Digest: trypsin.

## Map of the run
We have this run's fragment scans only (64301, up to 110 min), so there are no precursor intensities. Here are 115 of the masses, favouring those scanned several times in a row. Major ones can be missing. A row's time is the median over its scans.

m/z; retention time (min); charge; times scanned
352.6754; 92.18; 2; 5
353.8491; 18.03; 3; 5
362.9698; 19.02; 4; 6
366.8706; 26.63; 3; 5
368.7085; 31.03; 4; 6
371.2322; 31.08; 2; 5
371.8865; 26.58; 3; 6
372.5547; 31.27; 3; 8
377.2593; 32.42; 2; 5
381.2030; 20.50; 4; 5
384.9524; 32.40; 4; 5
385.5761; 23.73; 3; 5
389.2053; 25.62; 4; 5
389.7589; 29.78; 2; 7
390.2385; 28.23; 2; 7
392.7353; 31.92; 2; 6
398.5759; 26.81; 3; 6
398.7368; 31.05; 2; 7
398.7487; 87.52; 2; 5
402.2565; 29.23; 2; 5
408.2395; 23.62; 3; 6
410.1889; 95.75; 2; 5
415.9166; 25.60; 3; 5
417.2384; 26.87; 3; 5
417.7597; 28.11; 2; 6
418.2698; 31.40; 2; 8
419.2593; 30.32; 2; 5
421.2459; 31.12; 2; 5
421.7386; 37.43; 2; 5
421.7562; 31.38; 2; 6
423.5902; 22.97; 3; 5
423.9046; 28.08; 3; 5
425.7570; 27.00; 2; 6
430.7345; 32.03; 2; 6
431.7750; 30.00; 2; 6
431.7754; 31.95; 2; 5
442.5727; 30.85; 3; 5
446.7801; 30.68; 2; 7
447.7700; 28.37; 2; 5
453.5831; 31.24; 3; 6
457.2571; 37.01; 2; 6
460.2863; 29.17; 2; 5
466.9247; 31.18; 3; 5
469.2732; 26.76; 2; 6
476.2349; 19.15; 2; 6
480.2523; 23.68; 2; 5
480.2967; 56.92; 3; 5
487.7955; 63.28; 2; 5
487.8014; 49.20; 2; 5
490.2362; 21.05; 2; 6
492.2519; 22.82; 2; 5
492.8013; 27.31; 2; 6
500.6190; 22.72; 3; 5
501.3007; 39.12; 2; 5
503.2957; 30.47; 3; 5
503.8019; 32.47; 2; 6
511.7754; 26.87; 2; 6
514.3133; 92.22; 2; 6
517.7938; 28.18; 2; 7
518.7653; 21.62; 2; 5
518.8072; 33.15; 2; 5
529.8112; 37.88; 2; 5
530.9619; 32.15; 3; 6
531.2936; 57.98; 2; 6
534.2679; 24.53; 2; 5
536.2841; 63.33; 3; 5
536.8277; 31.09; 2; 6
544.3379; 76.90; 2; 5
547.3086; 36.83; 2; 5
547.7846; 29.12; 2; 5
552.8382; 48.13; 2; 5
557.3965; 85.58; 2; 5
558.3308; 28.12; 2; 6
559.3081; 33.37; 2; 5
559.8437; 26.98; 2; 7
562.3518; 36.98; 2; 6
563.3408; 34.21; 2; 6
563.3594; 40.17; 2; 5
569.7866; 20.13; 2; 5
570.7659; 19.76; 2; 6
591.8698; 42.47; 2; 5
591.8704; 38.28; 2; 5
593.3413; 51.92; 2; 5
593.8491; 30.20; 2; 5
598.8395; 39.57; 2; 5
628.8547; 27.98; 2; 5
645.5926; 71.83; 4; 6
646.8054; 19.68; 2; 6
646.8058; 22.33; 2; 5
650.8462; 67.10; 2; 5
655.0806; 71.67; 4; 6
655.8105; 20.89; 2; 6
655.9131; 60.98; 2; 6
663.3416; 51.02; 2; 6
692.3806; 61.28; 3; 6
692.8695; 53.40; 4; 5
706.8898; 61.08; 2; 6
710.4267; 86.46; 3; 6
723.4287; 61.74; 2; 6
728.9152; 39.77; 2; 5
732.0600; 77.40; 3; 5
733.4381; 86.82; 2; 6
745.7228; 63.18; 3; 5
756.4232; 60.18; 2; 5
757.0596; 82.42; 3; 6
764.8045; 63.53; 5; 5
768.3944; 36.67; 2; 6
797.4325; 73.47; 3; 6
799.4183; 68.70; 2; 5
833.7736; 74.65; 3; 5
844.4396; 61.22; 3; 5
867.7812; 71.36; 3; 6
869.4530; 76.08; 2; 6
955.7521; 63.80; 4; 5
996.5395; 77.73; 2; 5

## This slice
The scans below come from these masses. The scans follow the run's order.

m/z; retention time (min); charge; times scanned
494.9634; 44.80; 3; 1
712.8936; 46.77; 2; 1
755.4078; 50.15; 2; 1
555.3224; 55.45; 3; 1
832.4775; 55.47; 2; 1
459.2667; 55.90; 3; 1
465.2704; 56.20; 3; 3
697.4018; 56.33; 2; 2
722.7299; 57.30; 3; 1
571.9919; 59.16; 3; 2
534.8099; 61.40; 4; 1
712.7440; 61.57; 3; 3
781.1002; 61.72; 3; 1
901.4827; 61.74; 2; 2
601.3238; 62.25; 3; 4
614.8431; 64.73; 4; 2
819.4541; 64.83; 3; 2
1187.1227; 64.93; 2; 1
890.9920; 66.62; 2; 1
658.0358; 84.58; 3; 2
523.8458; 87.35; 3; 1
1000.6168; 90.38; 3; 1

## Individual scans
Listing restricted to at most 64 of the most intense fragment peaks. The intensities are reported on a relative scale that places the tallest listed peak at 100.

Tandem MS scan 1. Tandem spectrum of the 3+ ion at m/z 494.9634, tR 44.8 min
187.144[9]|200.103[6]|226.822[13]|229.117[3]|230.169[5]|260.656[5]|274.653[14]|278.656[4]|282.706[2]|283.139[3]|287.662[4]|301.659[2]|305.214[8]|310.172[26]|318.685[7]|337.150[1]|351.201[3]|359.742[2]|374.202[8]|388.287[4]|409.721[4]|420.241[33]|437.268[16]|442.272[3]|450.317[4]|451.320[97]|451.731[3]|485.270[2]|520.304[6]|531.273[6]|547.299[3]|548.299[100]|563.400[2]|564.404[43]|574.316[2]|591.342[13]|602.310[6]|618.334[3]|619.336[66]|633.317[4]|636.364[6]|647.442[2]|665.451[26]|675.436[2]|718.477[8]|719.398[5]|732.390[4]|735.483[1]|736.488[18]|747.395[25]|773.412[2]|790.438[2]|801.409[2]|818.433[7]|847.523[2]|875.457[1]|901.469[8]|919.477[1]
Identified fragments: 451.320 is y1 +K[TMTpro]; 564.404 is y2 +L; 282.706 is y2(2+); 665.451 is y3 +T; 736.488 is y4 +A; 420.241 is b1 +[TMTpro]-D; 548.299 is b2 +Q; 619.336 is b3 +A; 747.395 is b4 +Q; 818.433 is b5 +A; 919.477 is b6 +T; 647.442 is y3-H2O; 718.477 is y4-H2O; 359.742 is y4-H2O(2+); 847.523 is y5-NH3; 531.273 is b2-NH3; 602.310 is b3-NH3; 801.409 is b5-NH3; 901.469 is b6-H2O; 520.304 is a2; 591.342 is a3; 719.398 is a4; 790.438 is a5; 200.103 is QA internal; 305.214 is tag ion
Call: [TMTpro]-DQAQATLK[TMTpro]
Confidence in the match: 0.99

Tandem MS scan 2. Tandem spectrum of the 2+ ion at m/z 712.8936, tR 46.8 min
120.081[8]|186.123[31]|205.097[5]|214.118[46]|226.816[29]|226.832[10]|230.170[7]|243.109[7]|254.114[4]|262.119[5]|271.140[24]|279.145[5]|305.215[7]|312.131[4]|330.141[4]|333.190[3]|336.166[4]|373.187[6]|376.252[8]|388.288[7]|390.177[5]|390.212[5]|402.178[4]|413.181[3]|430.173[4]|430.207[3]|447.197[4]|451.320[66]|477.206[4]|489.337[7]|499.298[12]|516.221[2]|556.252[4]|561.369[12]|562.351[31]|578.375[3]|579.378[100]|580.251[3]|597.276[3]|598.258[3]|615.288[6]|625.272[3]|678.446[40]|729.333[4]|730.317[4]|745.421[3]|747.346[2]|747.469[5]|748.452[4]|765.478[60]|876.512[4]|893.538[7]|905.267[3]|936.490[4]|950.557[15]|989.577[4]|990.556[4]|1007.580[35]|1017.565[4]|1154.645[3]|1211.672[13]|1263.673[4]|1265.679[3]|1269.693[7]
Identified fragments: 451.320 is y1 +K[TMTpro]; 579.378 is y2 +Q; 678.446 is y3 +V; 765.478 is y4 +S; 893.538 is y5 +Q; 950.557 is y6 +G; 1007.580 is y7 +G; 1154.645 is y8 +F; 1211.672 is y9 +G; 214.118 is b2 +NV; 271.140 is b3 +G; 747.346 is b8; 561.369 is y2-H2O; 562.351 is y2-NH3; 747.469 is y4-H2O; 748.452 is y4-NH3; 876.512 is y5-NH3; 989.577 is y7-H2O; 990.556 is y7-NH3; 254.114 is b3-NH3; 729.333 is b8-H2O; 730.317 is b8-NH3; 186.123 is a2; 205.097 is GF internal; 243.109 is GGQ internal; 262.119 is GFG internal; 330.141 is GGQS internal; 390.177 is FGGQ internal; 120.081 is imm. F; 305.215 is tag ion
Call: NVGFGGQSVQK[TMTpro]
Confidence in the match: 0.99

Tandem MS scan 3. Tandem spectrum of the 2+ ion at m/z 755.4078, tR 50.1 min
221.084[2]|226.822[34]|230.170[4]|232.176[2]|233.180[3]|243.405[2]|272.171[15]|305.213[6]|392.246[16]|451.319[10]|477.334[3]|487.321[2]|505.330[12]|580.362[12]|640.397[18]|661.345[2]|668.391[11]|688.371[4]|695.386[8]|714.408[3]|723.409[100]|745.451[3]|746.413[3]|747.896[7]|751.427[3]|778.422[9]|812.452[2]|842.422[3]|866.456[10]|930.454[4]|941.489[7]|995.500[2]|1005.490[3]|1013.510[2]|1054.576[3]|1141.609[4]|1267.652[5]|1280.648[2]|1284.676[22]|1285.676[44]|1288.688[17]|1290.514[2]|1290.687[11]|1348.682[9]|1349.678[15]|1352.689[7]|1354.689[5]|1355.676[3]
Identified fragments: 451.319 is y1 +K[TMTpro]; 580.362 is y2 +E; 695.386 is y3 +D; 842.422 is y4 +M[Oxidation]; 1005.490 is y5 +Y; 392.246 is b1 +[TMTpro]-S; 505.330 is b2 +L; 668.391 is b3 +Y; 930.454 is b5 +M[Oxidation]D; 778.422 is y4-CH4SO; 941.489 is y5-CH4SO; 1054.576 is y6-CH4SO; 487.321 is b2-H2O; 751.427 is b4-CH4SO; 866.456 is b5-CH4SO; 995.500 is b6-CH4SO; 477.334 is a2; 640.397 is a3; 723.409 is precursor-CH4SO(2+); 305.213 is tag ion
Call: [TMTpro]-SLYM[Oxidation]DEK[TMTpro]
Confidence in the match: 0.99

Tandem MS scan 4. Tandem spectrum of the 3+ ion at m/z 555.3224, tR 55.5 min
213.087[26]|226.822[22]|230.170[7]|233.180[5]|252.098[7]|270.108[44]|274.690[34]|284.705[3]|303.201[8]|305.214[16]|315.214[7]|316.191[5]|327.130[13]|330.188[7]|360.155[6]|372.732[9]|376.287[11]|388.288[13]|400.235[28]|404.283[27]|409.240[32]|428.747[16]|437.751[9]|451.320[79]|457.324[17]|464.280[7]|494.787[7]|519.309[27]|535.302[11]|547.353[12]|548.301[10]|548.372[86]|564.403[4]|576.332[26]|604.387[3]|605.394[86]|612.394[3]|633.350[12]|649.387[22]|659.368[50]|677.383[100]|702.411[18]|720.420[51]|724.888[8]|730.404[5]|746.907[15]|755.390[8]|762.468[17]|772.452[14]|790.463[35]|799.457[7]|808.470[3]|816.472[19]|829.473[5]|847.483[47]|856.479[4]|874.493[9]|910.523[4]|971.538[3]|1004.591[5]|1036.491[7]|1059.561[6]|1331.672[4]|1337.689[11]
Identified fragments: 451.320 is y1 +K[TMTpro]; 548.372 is y2 +P; 274.690 is y2(2+); 605.394 is y3 +G; 303.201 is y3(2+); 720.420 is y4 +D; 409.240 is y5(2+) +P; 874.493 is y6 +G; 437.751 is y6(2+); 404.283 is b1 +[TMTpro]-V; 519.309 is b2 +D; 576.332 is b3 +G; 677.383 is b4 +T; 790.463 is b5 +L; 847.483 is b6 +G; 1059.561 is b8 +PD; 702.411 is y4-H2O; 799.457 is y5-H2O; 400.235 is y5-H2O(2+); 856.479 is y6-H2O; 428.747 is y6-H2O(2+); 659.368 is b4-H2O; 772.452 is b5-H2O; 829.473 is b6-H2O; 376.287 is a1; 649.387 is a4; 762.468 is a5; 213.087 is PD internal; 270.108 is GPD internal; 327.130 is GPDG internal; 305.214 is tag ion
Call: [TMTpro]-VDGTLGPDGPK[TMTpro]
Confidence in the match: 0.99

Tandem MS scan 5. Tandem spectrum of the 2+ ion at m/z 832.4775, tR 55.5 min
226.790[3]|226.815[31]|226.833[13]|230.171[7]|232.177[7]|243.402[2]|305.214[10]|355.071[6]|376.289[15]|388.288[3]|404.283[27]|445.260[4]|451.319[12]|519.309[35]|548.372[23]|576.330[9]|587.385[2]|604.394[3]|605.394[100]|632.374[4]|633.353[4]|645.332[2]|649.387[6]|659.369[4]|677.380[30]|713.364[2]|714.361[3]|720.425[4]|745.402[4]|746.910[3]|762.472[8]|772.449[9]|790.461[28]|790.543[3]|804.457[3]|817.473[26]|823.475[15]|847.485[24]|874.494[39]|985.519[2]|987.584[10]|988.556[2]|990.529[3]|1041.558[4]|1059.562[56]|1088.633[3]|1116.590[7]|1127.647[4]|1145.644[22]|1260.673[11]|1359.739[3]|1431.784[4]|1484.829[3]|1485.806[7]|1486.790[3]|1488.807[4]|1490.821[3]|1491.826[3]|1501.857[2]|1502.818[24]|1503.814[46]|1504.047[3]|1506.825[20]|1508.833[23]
The same neutral mass as scan 4, at another charge and at about the same time. The peaks in common include scan 4's b5, b6, b8, y1, y2, y3, y4 and y6.
Identified fragments: 451.319 is y1 +K[TMTpro]; 548.372 is y2 +P; 605.394 is y3 +G; 720.425 is y4 +D; 817.473 is y5 +P; 874.494 is y6 +G; 987.584 is y7 +L; 1088.633 is y8 +T; 1145.644 is y9 +G; 1260.673 is y10 +D; 404.283 is b1 +[TMTpro]-V; 519.309 is b2 +D; 576.330 is b3 +G; 677.380 is b4 +T; 790.461 is b5 +L; 847.485 is b6 +G; 1059.562 is b8 +PD; 1116.590 is b9 +G; 587.385 is y3-H2O; 1127.647 is y9-H2O; 659.369 is b4-H2O; 772.449 is b5-H2O; 1041.558 is b8-H2O; 376.289 is a1; 649.387 is a4; 762.472 is a5; 823.475 is precursor-H2O(2+); 305.214 is tag ion
Call: [TMTpro]-VDGTLGPDGPK[TMTpro]
Confidence in the match: 0.99

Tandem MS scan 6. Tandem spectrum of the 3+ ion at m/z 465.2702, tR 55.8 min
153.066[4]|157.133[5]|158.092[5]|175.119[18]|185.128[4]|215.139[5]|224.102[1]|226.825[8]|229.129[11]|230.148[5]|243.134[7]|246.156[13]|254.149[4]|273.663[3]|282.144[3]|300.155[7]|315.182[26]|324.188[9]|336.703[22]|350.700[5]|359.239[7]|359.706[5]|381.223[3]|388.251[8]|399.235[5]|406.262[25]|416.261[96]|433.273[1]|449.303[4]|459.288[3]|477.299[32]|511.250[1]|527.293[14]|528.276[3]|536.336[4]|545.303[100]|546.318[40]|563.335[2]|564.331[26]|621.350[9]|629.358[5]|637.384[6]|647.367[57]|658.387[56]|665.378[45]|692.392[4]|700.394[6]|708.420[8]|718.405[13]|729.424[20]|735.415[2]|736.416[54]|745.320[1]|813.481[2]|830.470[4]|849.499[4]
Identified fragments: 175.119 is y1 +R; 246.156 is y2 +A; 359.239 is y3 +I; 416.261 is y4 +G; 545.303 is y5 +E; 658.387 is y6 +L; 729.424 is y7 +A; 830.470 is y8 +T; 406.262 is b1 +[TMTpro]-T; 477.299 is b2 +A; 564.331 is b3 +S; 665.378 is b4 +T; 736.416 is b5 +A; 849.499 is b6 +L; 158.092 is y1-NH3; 229.129 is y2-NH3; 399.235 is y4-NH3; 527.293 is y5-H2O; 528.276 is y5-NH3; 459.288 is b2-H2O; 546.318 is b3-H2O; 647.367 is b4-H2O; 718.405 is b5-H2O; 449.303 is a2; 536.336 is a3; 637.384 is a4; 708.420 is a5; 157.133 is AL-CO internal; 185.128 is AL internal; 215.139 is LE-CO internal; 243.134 is LE internal; 282.144 is LEG-H2O internal; 300.155 is LEG internal
Call: [TMTpro]-TASTALEGIAR
Confidence in the match: 0.99

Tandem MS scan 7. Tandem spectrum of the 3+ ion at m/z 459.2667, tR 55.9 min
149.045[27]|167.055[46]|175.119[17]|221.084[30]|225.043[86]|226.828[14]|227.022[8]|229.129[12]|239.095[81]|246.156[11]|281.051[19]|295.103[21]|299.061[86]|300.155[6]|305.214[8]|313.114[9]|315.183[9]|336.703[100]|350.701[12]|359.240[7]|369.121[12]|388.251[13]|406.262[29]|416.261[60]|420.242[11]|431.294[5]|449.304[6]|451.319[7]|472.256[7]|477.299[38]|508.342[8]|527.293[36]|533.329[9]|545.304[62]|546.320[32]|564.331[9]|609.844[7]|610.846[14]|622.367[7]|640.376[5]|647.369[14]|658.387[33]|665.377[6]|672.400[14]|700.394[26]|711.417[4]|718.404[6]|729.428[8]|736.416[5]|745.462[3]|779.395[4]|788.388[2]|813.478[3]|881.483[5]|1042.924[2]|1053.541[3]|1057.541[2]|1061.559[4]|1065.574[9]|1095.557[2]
Against scan 6, the neutral mass is about 18.01 Da lighter. Shared peaks include scan 6's b3, y1, y2, y3, y4, y5, y6 and y7. Moved by the same mass: that scan's b4 to 647.369, b5 to 718.404.
Identified fragments: 175.119 is y1 +R; 246.156 is y2 +A; 359.240 is y3 +I; 416.261 is y4 +G; 545.304 is y5 +E; 658.387 is y6 +L; 729.428 is y7 +A; 406.262 is b1 +[TMTpro]-T; 477.299 is b2 +A; 564.331 is b3 +S; 647.369 is b4 +T[Dehydrated]; 718.404 is b5 +A; 229.129 is y2-NH3; 527.293 is y5-H2O; 640.376 is y6-H2O; 711.417 is y7-H2O; 881.483 is y9-H2O; 546.320 is b3-H2O; 700.394 is b5-H2O; 813.478 is b6-H2O; 449.304 is a2; 300.155 is LEG internal; 305.214 is tag ion
Call: [TMTpro]-TAST[Dehydrated]ALEGIAR
Confidence in the match: 0.75
Not ruled out: [TMTpro]-TAS[Dehydrated]TALEGIAR [0.10]; anything else [0.15]
Too few site-determining ions to place the modification firmly.

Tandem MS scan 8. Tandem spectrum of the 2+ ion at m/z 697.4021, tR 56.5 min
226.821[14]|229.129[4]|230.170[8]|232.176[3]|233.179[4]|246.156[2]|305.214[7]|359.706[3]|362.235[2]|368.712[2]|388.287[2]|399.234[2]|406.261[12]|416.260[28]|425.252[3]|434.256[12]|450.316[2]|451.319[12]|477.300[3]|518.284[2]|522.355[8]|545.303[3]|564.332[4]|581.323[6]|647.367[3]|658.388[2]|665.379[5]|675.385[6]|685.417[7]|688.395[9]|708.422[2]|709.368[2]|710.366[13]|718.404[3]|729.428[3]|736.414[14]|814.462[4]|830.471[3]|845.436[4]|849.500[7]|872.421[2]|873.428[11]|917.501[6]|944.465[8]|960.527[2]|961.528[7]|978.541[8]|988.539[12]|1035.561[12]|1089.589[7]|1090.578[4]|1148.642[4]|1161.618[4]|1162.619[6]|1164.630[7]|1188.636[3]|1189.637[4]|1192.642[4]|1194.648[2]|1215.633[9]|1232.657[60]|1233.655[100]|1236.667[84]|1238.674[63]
Same neutral mass as scan 6, in a different charge state. Shared peaks include that scan's b5, b6, y2, y4, y5, y6, y7 and y8.
Identified fragments: 246.156 is y2 +AR; 416.260 is y4 +GI; 545.303 is y5 +E; 658.388 is y6 +L; 729.428 is y7 +A; 830.471 is y8 +T; 917.501 is y9 +S; 988.539 is y10 +A; 406.261 is b1 +[TMTpro]-T; 477.300 is b2 +A; 564.332 is b3 +S; 665.379 is b4 +T; 736.414 is b5 +A; 849.500 is b6 +L; 978.541 is b7 +E; 1035.561 is b8 +G; 1148.642 is b9 +I; 229.129 is y2-NH3; 399.234 is y4-NH3; 647.367 is b4-H2O; 718.404 is b5-H2O; 960.527 is b7-H2O; 708.422 is a5; 688.395 is precursor-H2O(2+); 305.214 is tag ion
Call: [TMTpro]-TASTALEGIAR
Confidence in the match: 0.99

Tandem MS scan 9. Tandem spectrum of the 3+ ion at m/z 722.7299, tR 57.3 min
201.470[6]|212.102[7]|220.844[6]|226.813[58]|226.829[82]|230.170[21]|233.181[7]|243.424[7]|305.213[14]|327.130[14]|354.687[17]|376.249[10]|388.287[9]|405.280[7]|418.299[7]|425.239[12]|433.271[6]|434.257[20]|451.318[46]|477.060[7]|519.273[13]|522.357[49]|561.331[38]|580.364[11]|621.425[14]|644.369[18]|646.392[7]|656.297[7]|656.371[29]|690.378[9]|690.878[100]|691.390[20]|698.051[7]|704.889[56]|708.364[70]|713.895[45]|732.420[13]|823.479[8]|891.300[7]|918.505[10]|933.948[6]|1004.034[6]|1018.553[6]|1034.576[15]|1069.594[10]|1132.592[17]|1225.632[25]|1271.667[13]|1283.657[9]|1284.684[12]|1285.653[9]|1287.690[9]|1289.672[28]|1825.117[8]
Identified fragments: 451.318 is y1 +K[TMTpro]; 522.357 is y2 +A; 621.425 is y3 +V; 823.479 is y5 +DS; 1034.576 is y7 +PN; 376.249 is b1 +[TMTpro]-A; 561.331 is b4 +AGG; 708.364 is b5 +M[Oxidation]; 918.505 is b7 +PL; 1132.592 is b9 +VD; 644.369 is b5-CH4SO; 327.130 is DPN internal; 425.239 is PLVD internal; 305.213 is tag ion
Call: [TMTpro]-AAGGM[Oxidation]PLVDPNDSVAK[TMTpro]
Confidence in the match: 0.99

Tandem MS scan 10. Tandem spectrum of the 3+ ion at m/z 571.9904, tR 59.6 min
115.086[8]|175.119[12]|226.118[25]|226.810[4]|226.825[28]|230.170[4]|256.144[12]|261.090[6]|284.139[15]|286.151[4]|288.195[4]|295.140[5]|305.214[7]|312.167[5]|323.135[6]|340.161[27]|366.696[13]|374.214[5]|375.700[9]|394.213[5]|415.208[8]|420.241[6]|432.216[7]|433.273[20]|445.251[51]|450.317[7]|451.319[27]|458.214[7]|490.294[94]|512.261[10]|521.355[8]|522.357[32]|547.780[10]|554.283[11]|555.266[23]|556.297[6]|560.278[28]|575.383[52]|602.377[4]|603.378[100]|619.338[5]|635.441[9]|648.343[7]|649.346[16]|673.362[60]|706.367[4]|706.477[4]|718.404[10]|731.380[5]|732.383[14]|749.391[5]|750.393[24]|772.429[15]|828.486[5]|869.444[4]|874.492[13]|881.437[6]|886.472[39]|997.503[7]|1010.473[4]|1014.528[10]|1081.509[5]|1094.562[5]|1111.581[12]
Identified fragments: 175.119 is y1 +R; 374.214 is y3 +AQ; 445.251 is y4 +A; 560.278 is y5 +D; 673.362 is y6 +I; 772.429 is y7 +V; 886.472 is y8 +N; 1014.528 is y9 +Q; 1111.581 is y10 +P; 556.297 is y10(2+); 433.273 is b1 +[TMTpro]-Q; 490.294 is b2 +G; 603.378 is b3 +I; 828.486 is b5 +PQ; 286.151 is y2-NH3; 869.444 is y8-NH3; 997.503 is y9-NH3; 1094.562 is y10-NH3; 547.780 is y10-NH3(2+); 575.383 is a3; 226.118 is PQ internal; 340.161 is PQN internal; 305.214 is tag ion
Call: [TMTpro]-QGIPQNVIDAAQR
Confidence in the match: 0.99

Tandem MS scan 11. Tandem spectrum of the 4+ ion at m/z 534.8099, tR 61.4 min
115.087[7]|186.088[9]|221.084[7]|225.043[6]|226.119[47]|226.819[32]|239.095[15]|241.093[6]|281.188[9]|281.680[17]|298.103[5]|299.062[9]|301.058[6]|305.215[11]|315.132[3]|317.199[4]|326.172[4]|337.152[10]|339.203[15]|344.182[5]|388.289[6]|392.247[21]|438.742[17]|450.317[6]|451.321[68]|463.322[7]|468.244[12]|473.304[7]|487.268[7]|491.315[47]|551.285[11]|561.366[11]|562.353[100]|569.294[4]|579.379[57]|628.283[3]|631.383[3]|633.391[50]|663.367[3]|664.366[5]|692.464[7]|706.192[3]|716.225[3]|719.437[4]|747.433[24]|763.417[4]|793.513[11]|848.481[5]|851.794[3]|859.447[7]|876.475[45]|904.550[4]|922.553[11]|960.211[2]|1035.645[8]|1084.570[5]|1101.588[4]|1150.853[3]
Identified fragments: 451.321 is y1 +K[TMTpro]; 579.379 is y2 +Q; 692.464 is y3 +L; 793.513 is y4 +T; 922.553 is y5 +E; 1035.645 is y6 +I; 392.247 is b1 +[TMTpro]-S; 491.315 is b2 +V; 562.353 is b3 +A; 633.391 is b4 +A; 747.433 is b5 +N; 876.475 is b6 +E; 1101.588 is b8 +PQ; 561.366 is y2-H2O; 281.680 is y2-NH3(2+); 904.550 is y5-H2O; 473.304 is b2-H2O; 859.447 is b6-NH3; 1084.570 is b8-NH3; 463.322 is a2; 719.437 is a5; 848.481 is a6; 186.088 is AN internal; 226.119 is PQ internal; 315.132 is ANE internal; 326.172 is IET-H2O internal; 339.203 is PQI internal; 344.182 is IET internal; 468.244 is EPQI internal; 569.294 is PQIET internal; 305.215 is tag ion
Call: [TMTpro]-SVAANEPQIETLQK[TMTpro]
Confidence in the match: 0.99

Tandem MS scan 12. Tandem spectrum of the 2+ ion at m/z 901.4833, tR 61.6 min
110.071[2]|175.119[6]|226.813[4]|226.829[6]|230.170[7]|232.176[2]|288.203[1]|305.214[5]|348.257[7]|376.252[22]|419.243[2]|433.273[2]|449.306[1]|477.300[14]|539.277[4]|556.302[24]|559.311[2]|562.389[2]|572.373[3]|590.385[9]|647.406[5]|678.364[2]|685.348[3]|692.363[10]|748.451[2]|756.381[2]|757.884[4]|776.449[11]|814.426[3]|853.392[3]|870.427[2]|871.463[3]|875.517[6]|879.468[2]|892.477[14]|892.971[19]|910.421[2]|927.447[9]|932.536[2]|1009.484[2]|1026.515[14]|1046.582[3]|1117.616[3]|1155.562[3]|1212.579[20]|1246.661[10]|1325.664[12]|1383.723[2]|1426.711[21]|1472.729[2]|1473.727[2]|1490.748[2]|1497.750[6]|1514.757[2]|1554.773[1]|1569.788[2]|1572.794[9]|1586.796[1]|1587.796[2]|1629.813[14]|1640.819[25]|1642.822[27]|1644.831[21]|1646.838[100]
Identified fragments: 175.119 is y1 +R; 288.203 is y2 +L; 419.243 is y3 +M; 556.302 is y4 +H; 685.348 is y5 +E; 756.381 is y6 +A; 870.427 is y7 +N; 927.447 is y8 +G; 1026.515 is y9 +V; 1155.562 is y10 +E; 1212.579 is y11 +G; 1325.664 is y12 +L; 1426.711 is y13 +T; 376.252 is b1 +[TMTpro]-A; 477.300 is b2 +T; 590.385 is b3 +L; 647.406 is b4 +G; 776.449 is b5 +E; 875.517 is b6 +V; 932.536 is b7 +G; 1046.582 is b8 +N; 1117.616 is b9 +A; 1246.661 is b10 +E; 1383.723 is b11 +H; 692.363 is b11(2+); 1514.757 is b12 +M; 757.884 is b12(2+); 814.426 is b13(2+) +L; 539.277 is y4-NH3; 853.392 is y7-NH3; 910.421 is y8-NH3; 1009.484 is y9-NH3; 572.373 is b3-H2O; 348.257 is a1; 449.306 is a2; 562.389 is a3; 748.451 is a5; 892.477 is precursor-H2O(2+); 892.971 is precursor-NH3(2+); 110.071 is imm. H; 305.214 is tag ion
Call: [TMTpro]-ATLGEVGNAEHMLR
Confidence in the match: 0.99

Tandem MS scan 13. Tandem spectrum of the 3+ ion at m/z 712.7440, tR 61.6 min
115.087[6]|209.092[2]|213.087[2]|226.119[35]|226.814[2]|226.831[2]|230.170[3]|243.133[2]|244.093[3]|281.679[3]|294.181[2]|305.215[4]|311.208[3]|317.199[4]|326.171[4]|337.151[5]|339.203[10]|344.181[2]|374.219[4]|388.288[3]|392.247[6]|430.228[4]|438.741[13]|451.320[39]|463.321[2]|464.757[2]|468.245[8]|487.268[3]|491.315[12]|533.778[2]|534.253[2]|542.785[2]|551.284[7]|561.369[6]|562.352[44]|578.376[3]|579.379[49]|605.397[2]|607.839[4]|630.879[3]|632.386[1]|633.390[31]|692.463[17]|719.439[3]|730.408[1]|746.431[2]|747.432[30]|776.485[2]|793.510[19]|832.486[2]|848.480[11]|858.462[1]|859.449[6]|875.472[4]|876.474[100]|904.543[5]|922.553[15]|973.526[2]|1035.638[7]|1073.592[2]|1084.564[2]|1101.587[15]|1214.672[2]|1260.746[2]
The same neutral mass as scan 11, at another charge and at about the same time. Shared peaks include that scan's b6, b8, y1, y2, y3, y4, y5 and y6.
Identified fragments: 451.320 is y1 +K[TMTpro]; 579.379 is y2 +Q; 692.463 is y3 +L; 793.510 is y4 +T; 922.553 is y5 +E; 1035.638 is y6 +I; 1260.746 is y8 +PQ; 630.879 is y8(2+); 392.247 is b1 +[TMTpro]-S; 491.315 is b2 +V; 562.352 is b3 +A; 633.390 is b4 +A; 747.432 is b5 +N; 876.474 is b6 +E; 973.526 is b7 +P; 1101.587 is b8 +Q; 1214.672 is b9 +I; 561.369 is y2-H2O; 281.679 is y2-NH3(2+); 776.485 is y4-NH3; 904.543 is y5-H2O; 730.408 is b5-NH3; 858.462 is b6-H2O; 859.449 is b6-NH3; 1084.564 is b8-NH3; 463.321 is a2; 605.397 is a4; 719.439 is a5; 848.480 is a6; 1073.592 is a8; 226.119 is PQ internal; 243.133 is IE internal; 244.093 is NE internal; 326.171 is IET-H2O internal; 339.203 is PQI internal; 344.181 is IET internal; 468.245 is EPQI internal; 305.215 is tag ion
Call: [TMTpro]-SVAANEPQIETLQK[TMTpro]
Confidence in the match: 0.99

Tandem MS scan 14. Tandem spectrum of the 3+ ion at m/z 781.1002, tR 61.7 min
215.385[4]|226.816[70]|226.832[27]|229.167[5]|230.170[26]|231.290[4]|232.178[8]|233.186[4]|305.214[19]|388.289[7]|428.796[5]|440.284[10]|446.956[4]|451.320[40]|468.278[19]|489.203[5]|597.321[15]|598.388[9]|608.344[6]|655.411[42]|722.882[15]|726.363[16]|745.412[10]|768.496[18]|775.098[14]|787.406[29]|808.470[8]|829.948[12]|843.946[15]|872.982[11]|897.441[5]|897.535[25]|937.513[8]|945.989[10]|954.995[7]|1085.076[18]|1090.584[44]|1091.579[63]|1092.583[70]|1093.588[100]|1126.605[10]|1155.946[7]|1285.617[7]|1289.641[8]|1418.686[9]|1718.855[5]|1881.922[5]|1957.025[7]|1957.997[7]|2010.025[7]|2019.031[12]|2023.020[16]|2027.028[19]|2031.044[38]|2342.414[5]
Identified fragments: 451.320 is y1 +K[TMTpro]; 598.388 is y2 +F; 655.411 is y3 +G; 768.496 is y4 +L; 897.535 is y5 +E; 1126.605 is y7 +ND; 808.470 is y9(2+) +GK[TMTpro]; 872.982 is y10(2+) +E; 937.513 is y11(2+) +E; 468.278 is b1 +[TMTpro]-Y; 597.321 is b2 +E; 726.363 is b3 +E; 608.344 is b5(2+) +GK[TMTpro]; 722.882 is b7(2+) +ND; 787.406 is b8(2+) +E; 843.946 is b9(2+) +L; 945.989 is b11(2+) +GF; 440.284 is a1; 775.098 is precursor-H2O(3+); 305.214 is tag ion
Call: [TMTpro]-YEEGK[TMTpro]NDELGFK[TMTpro]
Confidence in the match: 0.99

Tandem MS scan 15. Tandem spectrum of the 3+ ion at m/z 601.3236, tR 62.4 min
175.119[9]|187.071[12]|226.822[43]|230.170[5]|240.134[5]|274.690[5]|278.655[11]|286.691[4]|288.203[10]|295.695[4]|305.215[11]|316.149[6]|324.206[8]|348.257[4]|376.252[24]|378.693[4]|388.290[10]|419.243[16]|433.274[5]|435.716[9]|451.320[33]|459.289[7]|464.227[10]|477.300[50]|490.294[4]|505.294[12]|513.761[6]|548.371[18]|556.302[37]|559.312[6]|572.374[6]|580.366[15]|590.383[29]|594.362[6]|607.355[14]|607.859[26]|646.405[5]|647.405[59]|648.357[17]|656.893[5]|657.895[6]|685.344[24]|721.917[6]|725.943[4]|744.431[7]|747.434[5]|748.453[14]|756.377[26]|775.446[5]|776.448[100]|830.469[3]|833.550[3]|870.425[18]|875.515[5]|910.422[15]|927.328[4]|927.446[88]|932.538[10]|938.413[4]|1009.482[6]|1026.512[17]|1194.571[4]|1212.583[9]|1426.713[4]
Same neutral mass as scan 12, in a different charge state. Recurring here: scan 12's y4, y5, y6, y7, y8, y9, y11 and y13.
Identified fragments: 175.119 is y1 +R; 288.203 is y2 +L; 419.243 is y3 +M; 556.302 is y4 +H; 278.655 is y4(2+); 685.344 is y5 +E; 756.377 is y6 +A; 378.693 is y6(2+); 870.425 is y7 +N; 435.716 is y7(2+); 927.446 is y8 +G; 464.227 is y8(2+); 1026.512 is y9 +V; 513.761 is y9(2+); 1212.583 is y11 +GE; 1426.713 is y13 +TL; 376.252 is b1 +[TMTpro]-A; 477.300 is b2 +T; 590.383 is b3 +L; 647.405 is b4 +G; 776.448 is b5 +E; 875.515 is b6 +V; 932.538 is b7 +G; 910.422 is y8-NH3; 1009.482 is y9-NH3; 1194.571 is y11-H2O; 459.289 is b2-H2O; 572.374 is b3-H2O; 348.257 is a1; 748.453 is a5; 187.071 is GE internal; 305.215 is tag ion
Call: [TMTpro]-ATLGEVGNAEHMLR
Confidence in the match: 0.99

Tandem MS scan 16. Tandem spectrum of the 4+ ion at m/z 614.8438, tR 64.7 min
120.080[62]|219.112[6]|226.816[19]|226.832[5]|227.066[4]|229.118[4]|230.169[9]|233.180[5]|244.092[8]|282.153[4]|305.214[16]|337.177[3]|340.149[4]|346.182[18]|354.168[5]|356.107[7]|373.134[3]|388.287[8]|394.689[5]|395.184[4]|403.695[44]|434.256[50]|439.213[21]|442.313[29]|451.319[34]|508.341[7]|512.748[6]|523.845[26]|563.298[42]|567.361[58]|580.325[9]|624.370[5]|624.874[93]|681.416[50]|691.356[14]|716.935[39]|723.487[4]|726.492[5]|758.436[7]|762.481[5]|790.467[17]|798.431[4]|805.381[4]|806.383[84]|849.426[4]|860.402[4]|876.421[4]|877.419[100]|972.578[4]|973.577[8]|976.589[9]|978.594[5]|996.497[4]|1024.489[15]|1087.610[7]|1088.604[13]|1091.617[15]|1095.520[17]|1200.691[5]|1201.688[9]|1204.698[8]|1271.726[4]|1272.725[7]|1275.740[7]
Identified fragments: 451.319 is y1 +K[TMTpro]; 442.313 is y2(2+) +K[TMTpro]; 523.845 is y3(2+) +Y; 567.361 is y4(2+) +S; 624.874 is y5(2+) +D; 681.416 is y6(2+) +I; 716.935 is y7(2+) +A; 790.467 is y8(2+) +F; 434.256 is b1 +[TMTpro]-E; 563.298 is b2 +E; 691.356 is b3 +Q; 806.383 is b4 +D; 877.419 is b5 +A; 1024.489 is b6 +F; 1095.520 is b7 +A; 849.426 is a5; 996.497 is a6; 219.112 is AF internal; 229.118 is ID internal; 244.092 is QD internal; 373.134 is EQD internal; 798.431 is DSYK[TMTpro] internal; 120.080 is imm. F; 305.214 is tag ion
Call: [TMTpro]-EEQDAFAIDSYK[TMTpro]K[TMTpro]
Confidence in the match: 0.99

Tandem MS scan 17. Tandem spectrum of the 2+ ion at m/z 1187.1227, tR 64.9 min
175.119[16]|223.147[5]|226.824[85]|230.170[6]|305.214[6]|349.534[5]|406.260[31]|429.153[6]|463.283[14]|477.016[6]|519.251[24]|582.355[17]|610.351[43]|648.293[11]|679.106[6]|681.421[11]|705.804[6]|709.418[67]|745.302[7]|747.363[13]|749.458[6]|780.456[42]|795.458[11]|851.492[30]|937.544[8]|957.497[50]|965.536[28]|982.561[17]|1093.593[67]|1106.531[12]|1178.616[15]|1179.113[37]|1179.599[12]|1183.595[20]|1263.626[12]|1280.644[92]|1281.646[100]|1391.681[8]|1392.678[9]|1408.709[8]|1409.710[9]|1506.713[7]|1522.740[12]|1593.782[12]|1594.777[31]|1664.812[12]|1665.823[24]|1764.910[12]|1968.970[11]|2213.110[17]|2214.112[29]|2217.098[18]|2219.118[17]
Identified fragments: 175.119 is y1 +R; 519.251 is y5; 648.293 is y6 +E; 747.363 is y7 +V; 957.497 is y9 +PI; 1183.595 is y11 +PE; 1280.644 is y12 +P; 1408.709 is y13 +Q; 1522.740 is y14 +N; 1593.782 is y15 +A; 1664.812 is y16 +A; 406.260 is b1 +[TMTpro]-T; 463.283 is b2 +G; 610.351 is b3 +F; 709.418 is b4 +V; 780.456 is b5 +A; 851.492 is b6 +A; 965.536 is b7 +N; 1093.593 is b8 +Q; 1263.626 is y12-NH3; 1391.681 is y13-NH3; 582.355 is a3; 681.421 is a4; 937.544 is a7; 1178.616 is precursor-NH3(2+); 305.214 is tag ion; 1179.113 is precursor-NH3(2+) isotope; 1281.646 is y12 isotope; 1392.678 is y13-NH3 isotope; 1409.710 is y13 isotope; 1665.823 is y16 isotope
Call: [TMTpro]-TGFVAANQPPEPIVETGADR
Confidence in the match: 0.99

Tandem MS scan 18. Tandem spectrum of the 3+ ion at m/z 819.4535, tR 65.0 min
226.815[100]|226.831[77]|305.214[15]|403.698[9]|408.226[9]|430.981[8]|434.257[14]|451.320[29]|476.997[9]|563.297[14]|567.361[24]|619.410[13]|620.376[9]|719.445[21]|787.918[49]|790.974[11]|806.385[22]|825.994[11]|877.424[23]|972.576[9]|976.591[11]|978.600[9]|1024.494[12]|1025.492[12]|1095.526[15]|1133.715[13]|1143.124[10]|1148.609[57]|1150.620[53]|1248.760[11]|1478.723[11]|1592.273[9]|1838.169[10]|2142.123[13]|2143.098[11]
Same neutral mass as scan 16, in a different charge state and at about the same time. The peaks in common include that scan's b1, b2, b4, b5, b6, b7, y1 and y4(2+).
Identified fragments: 451.320 is y1 +K[TMTpro]; 1133.715 is y4 +SYK[TMTpro]; 567.361 is y4(2+); 825.994 is y9(2+); 434.257 is b1 +[TMTpro]-E; 563.297 is b2 +E; 806.385 is b4 +QD; 877.424 is b5 +A; 1024.494 is b6 +F; 1095.526 is b7 +A; 305.214 is tag ion; 1025.492 is b6 isotope
Call: [TMTpro]-EEQDAFAIDSYK[TMTpro]K[TMTpro]
Confidence in the match: 0.99

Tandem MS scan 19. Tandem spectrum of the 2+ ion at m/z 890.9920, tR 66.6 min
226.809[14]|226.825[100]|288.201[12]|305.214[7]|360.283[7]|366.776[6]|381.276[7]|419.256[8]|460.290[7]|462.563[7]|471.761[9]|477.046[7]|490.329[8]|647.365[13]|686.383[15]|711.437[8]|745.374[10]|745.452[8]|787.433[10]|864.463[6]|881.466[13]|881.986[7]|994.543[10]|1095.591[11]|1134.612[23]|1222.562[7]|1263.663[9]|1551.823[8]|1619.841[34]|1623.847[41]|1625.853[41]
Identified fragments: 460.290 is y4; 686.383 is y6 +PE; 787.433 is y7 +T; 1134.612 is y10 +YAI; 1263.663 is y11 +E; 419.256 is b2 +[TMTpro]-GG; 647.365 is b4 +VE; 881.466 is b6 +YA; 994.543 is b7 +I; 1095.591 is b8 +T; 490.329 is a3; 881.986 is precursor-H2O(2+); 305.214 is tag ion
Call: [TMTpro]-GGVEYAITPEIATR
Confidence in the match: 0.99

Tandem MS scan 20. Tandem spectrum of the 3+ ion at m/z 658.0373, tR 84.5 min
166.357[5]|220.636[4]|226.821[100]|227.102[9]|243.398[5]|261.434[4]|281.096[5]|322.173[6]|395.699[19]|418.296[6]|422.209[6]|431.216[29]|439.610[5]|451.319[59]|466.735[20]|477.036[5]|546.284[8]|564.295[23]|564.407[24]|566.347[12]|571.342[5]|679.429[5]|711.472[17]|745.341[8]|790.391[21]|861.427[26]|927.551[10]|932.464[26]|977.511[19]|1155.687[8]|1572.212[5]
Identified fragments: 451.319 is y1 +K[TMTpro]; 564.407 is y2 +I; 711.472 is y3 +F; 927.551 is y5 +SE; 564.295 is b3 +[TMTpro]-DGS; 790.391 is b5 +PE; 861.427 is b6 +A; 932.464 is b7 +A; 546.284 is b3-H2O; 227.102 is PE internal
Call: [TMTpro]-DGSPEAALSEFIK[TMTpro]
Confidence in the match: 0.90

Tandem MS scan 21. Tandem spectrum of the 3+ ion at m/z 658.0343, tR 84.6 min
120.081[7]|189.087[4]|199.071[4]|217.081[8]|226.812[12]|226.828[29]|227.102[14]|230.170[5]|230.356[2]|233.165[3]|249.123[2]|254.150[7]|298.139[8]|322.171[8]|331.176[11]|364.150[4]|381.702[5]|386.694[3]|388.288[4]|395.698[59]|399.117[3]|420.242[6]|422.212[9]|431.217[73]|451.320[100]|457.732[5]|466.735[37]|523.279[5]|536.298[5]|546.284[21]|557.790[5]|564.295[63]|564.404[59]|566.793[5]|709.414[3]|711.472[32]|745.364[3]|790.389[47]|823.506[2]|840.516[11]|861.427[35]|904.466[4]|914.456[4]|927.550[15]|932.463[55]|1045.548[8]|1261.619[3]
Same precursor as scan 20 and at about the same time. The peaks in common include scan 20's b3, b5, b6, b7, y1, y2, y3 and y5.
Identified fragments: 451.320 is y1 +K[TMTpro]; 564.404 is y2 +I; 711.472 is y3 +F; 840.516 is y4 +E; 927.550 is y5 +S; 420.242 is b1 +[TMTpro]-D; 564.295 is b3 +GS; 790.389 is b5 +PE; 861.427 is b6 +A; 932.463 is b7 +A; 1045.548 is b8 +L; 1261.619 is b10 +SE; 546.284 is b3-H2O; 914.456 is b7-H2O; 536.298 is a3; 904.466 is a7; 189.087 is SE-CO internal; 199.071 is SE-H2O internal; 217.081 is SE internal; 227.102 is PE internal; 298.139 is PEA internal; 364.150 is SEF internal; 120.081 is imm. F
Call: [TMTpro]-DGSPEAALSEFIK[TMTpro]
Confidence in the match: 0.99

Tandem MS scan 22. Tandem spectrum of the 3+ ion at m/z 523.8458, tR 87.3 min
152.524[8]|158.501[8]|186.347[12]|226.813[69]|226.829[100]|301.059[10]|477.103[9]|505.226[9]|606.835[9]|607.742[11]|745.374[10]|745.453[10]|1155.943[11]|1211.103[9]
Identified fragments: no ion series assigned
Call: not identified

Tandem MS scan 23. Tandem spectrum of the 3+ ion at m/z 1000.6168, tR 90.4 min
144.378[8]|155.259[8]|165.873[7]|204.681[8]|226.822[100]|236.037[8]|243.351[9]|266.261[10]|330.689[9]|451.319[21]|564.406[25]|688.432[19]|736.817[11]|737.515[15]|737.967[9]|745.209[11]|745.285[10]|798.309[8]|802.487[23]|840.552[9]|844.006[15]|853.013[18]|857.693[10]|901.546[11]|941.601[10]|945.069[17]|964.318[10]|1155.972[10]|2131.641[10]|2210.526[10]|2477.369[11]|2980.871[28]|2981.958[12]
Identified fragments: 451.319 is y1 +K[TMTpro]; 564.406 is y2 +I; 840.552 is y4 +YI; 941.601 is y5 +T; 737.515 is b1 +[TMTpro]-K[TMTpro]; 688.432 is b7(2+); 737.967 is b8(2+) +V; 802.487 is b9(2+) +E; 853.013 is b10(2+) +T; 945.069 is b12(2+) +LA; 844.006 is b10-H2O(2+)
Call: [TMTpro]-K[TMTpro]PTIVNNVETLAAVTYIIK[TMTpro]
Confidence in the match: 0.99

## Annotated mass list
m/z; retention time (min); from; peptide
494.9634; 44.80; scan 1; [TMTpro]-DQAQATLK[TMTpro]
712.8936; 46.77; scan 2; NVGFGGQSVQK[TMTpro]
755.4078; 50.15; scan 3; [TMTpro]-SLYM[Oxidation]DEK[TMTpro]
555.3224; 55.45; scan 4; [TMTpro]-VDGTLGPDGPK[TMTpro]
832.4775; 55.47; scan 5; [TMTpro]-VDGTLGPDGPK[TMTpro]
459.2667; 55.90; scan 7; [TMTpro]-TAST[Dehydrated]ALEGIAR (uncertain)
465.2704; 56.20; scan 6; [TMTpro]-TASTALEGIAR
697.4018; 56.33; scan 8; [TMTpro]-TASTALEGIAR
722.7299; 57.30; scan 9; [TMTpro]-AAGGM[Oxidation]PLVDPNDSVAK[TMTpro]
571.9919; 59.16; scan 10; [TMTpro]-QGIPQNVIDAAQR
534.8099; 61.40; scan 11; [TMTpro]-SVAANEPQIETLQK[TMTpro]
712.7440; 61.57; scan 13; [TMTpro]-SVAANEPQIETLQK[TMTpro]
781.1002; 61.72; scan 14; [TMTpro]-YEEGK[TMTpro]NDELGFK[TMTpro]
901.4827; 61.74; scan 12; [TMTpro]-ATLGEVGNAEHMLR
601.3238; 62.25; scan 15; [TMTpro]-ATLGEVGNAEHMLR
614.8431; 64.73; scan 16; [TMTpro]-EEQDAFAIDSYK[TMTpro]K[TMTpro]
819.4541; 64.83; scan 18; [TMTpro]-EEQDAFAIDSYK[TMTpro]K[TMTpro]
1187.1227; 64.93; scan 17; [TMTpro]-TGFVAANQPPEPIVETGADR
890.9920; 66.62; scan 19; [TMTpro]-GGVEYAITPEIATR
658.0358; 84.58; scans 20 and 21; [TMTpro]-DGSPEAALSEFIK[TMTpro]
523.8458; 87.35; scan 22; no label
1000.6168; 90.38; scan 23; [TMTpro]-K[TMTpro]PTIVNNVETLAAVTYIIK[TMTpro]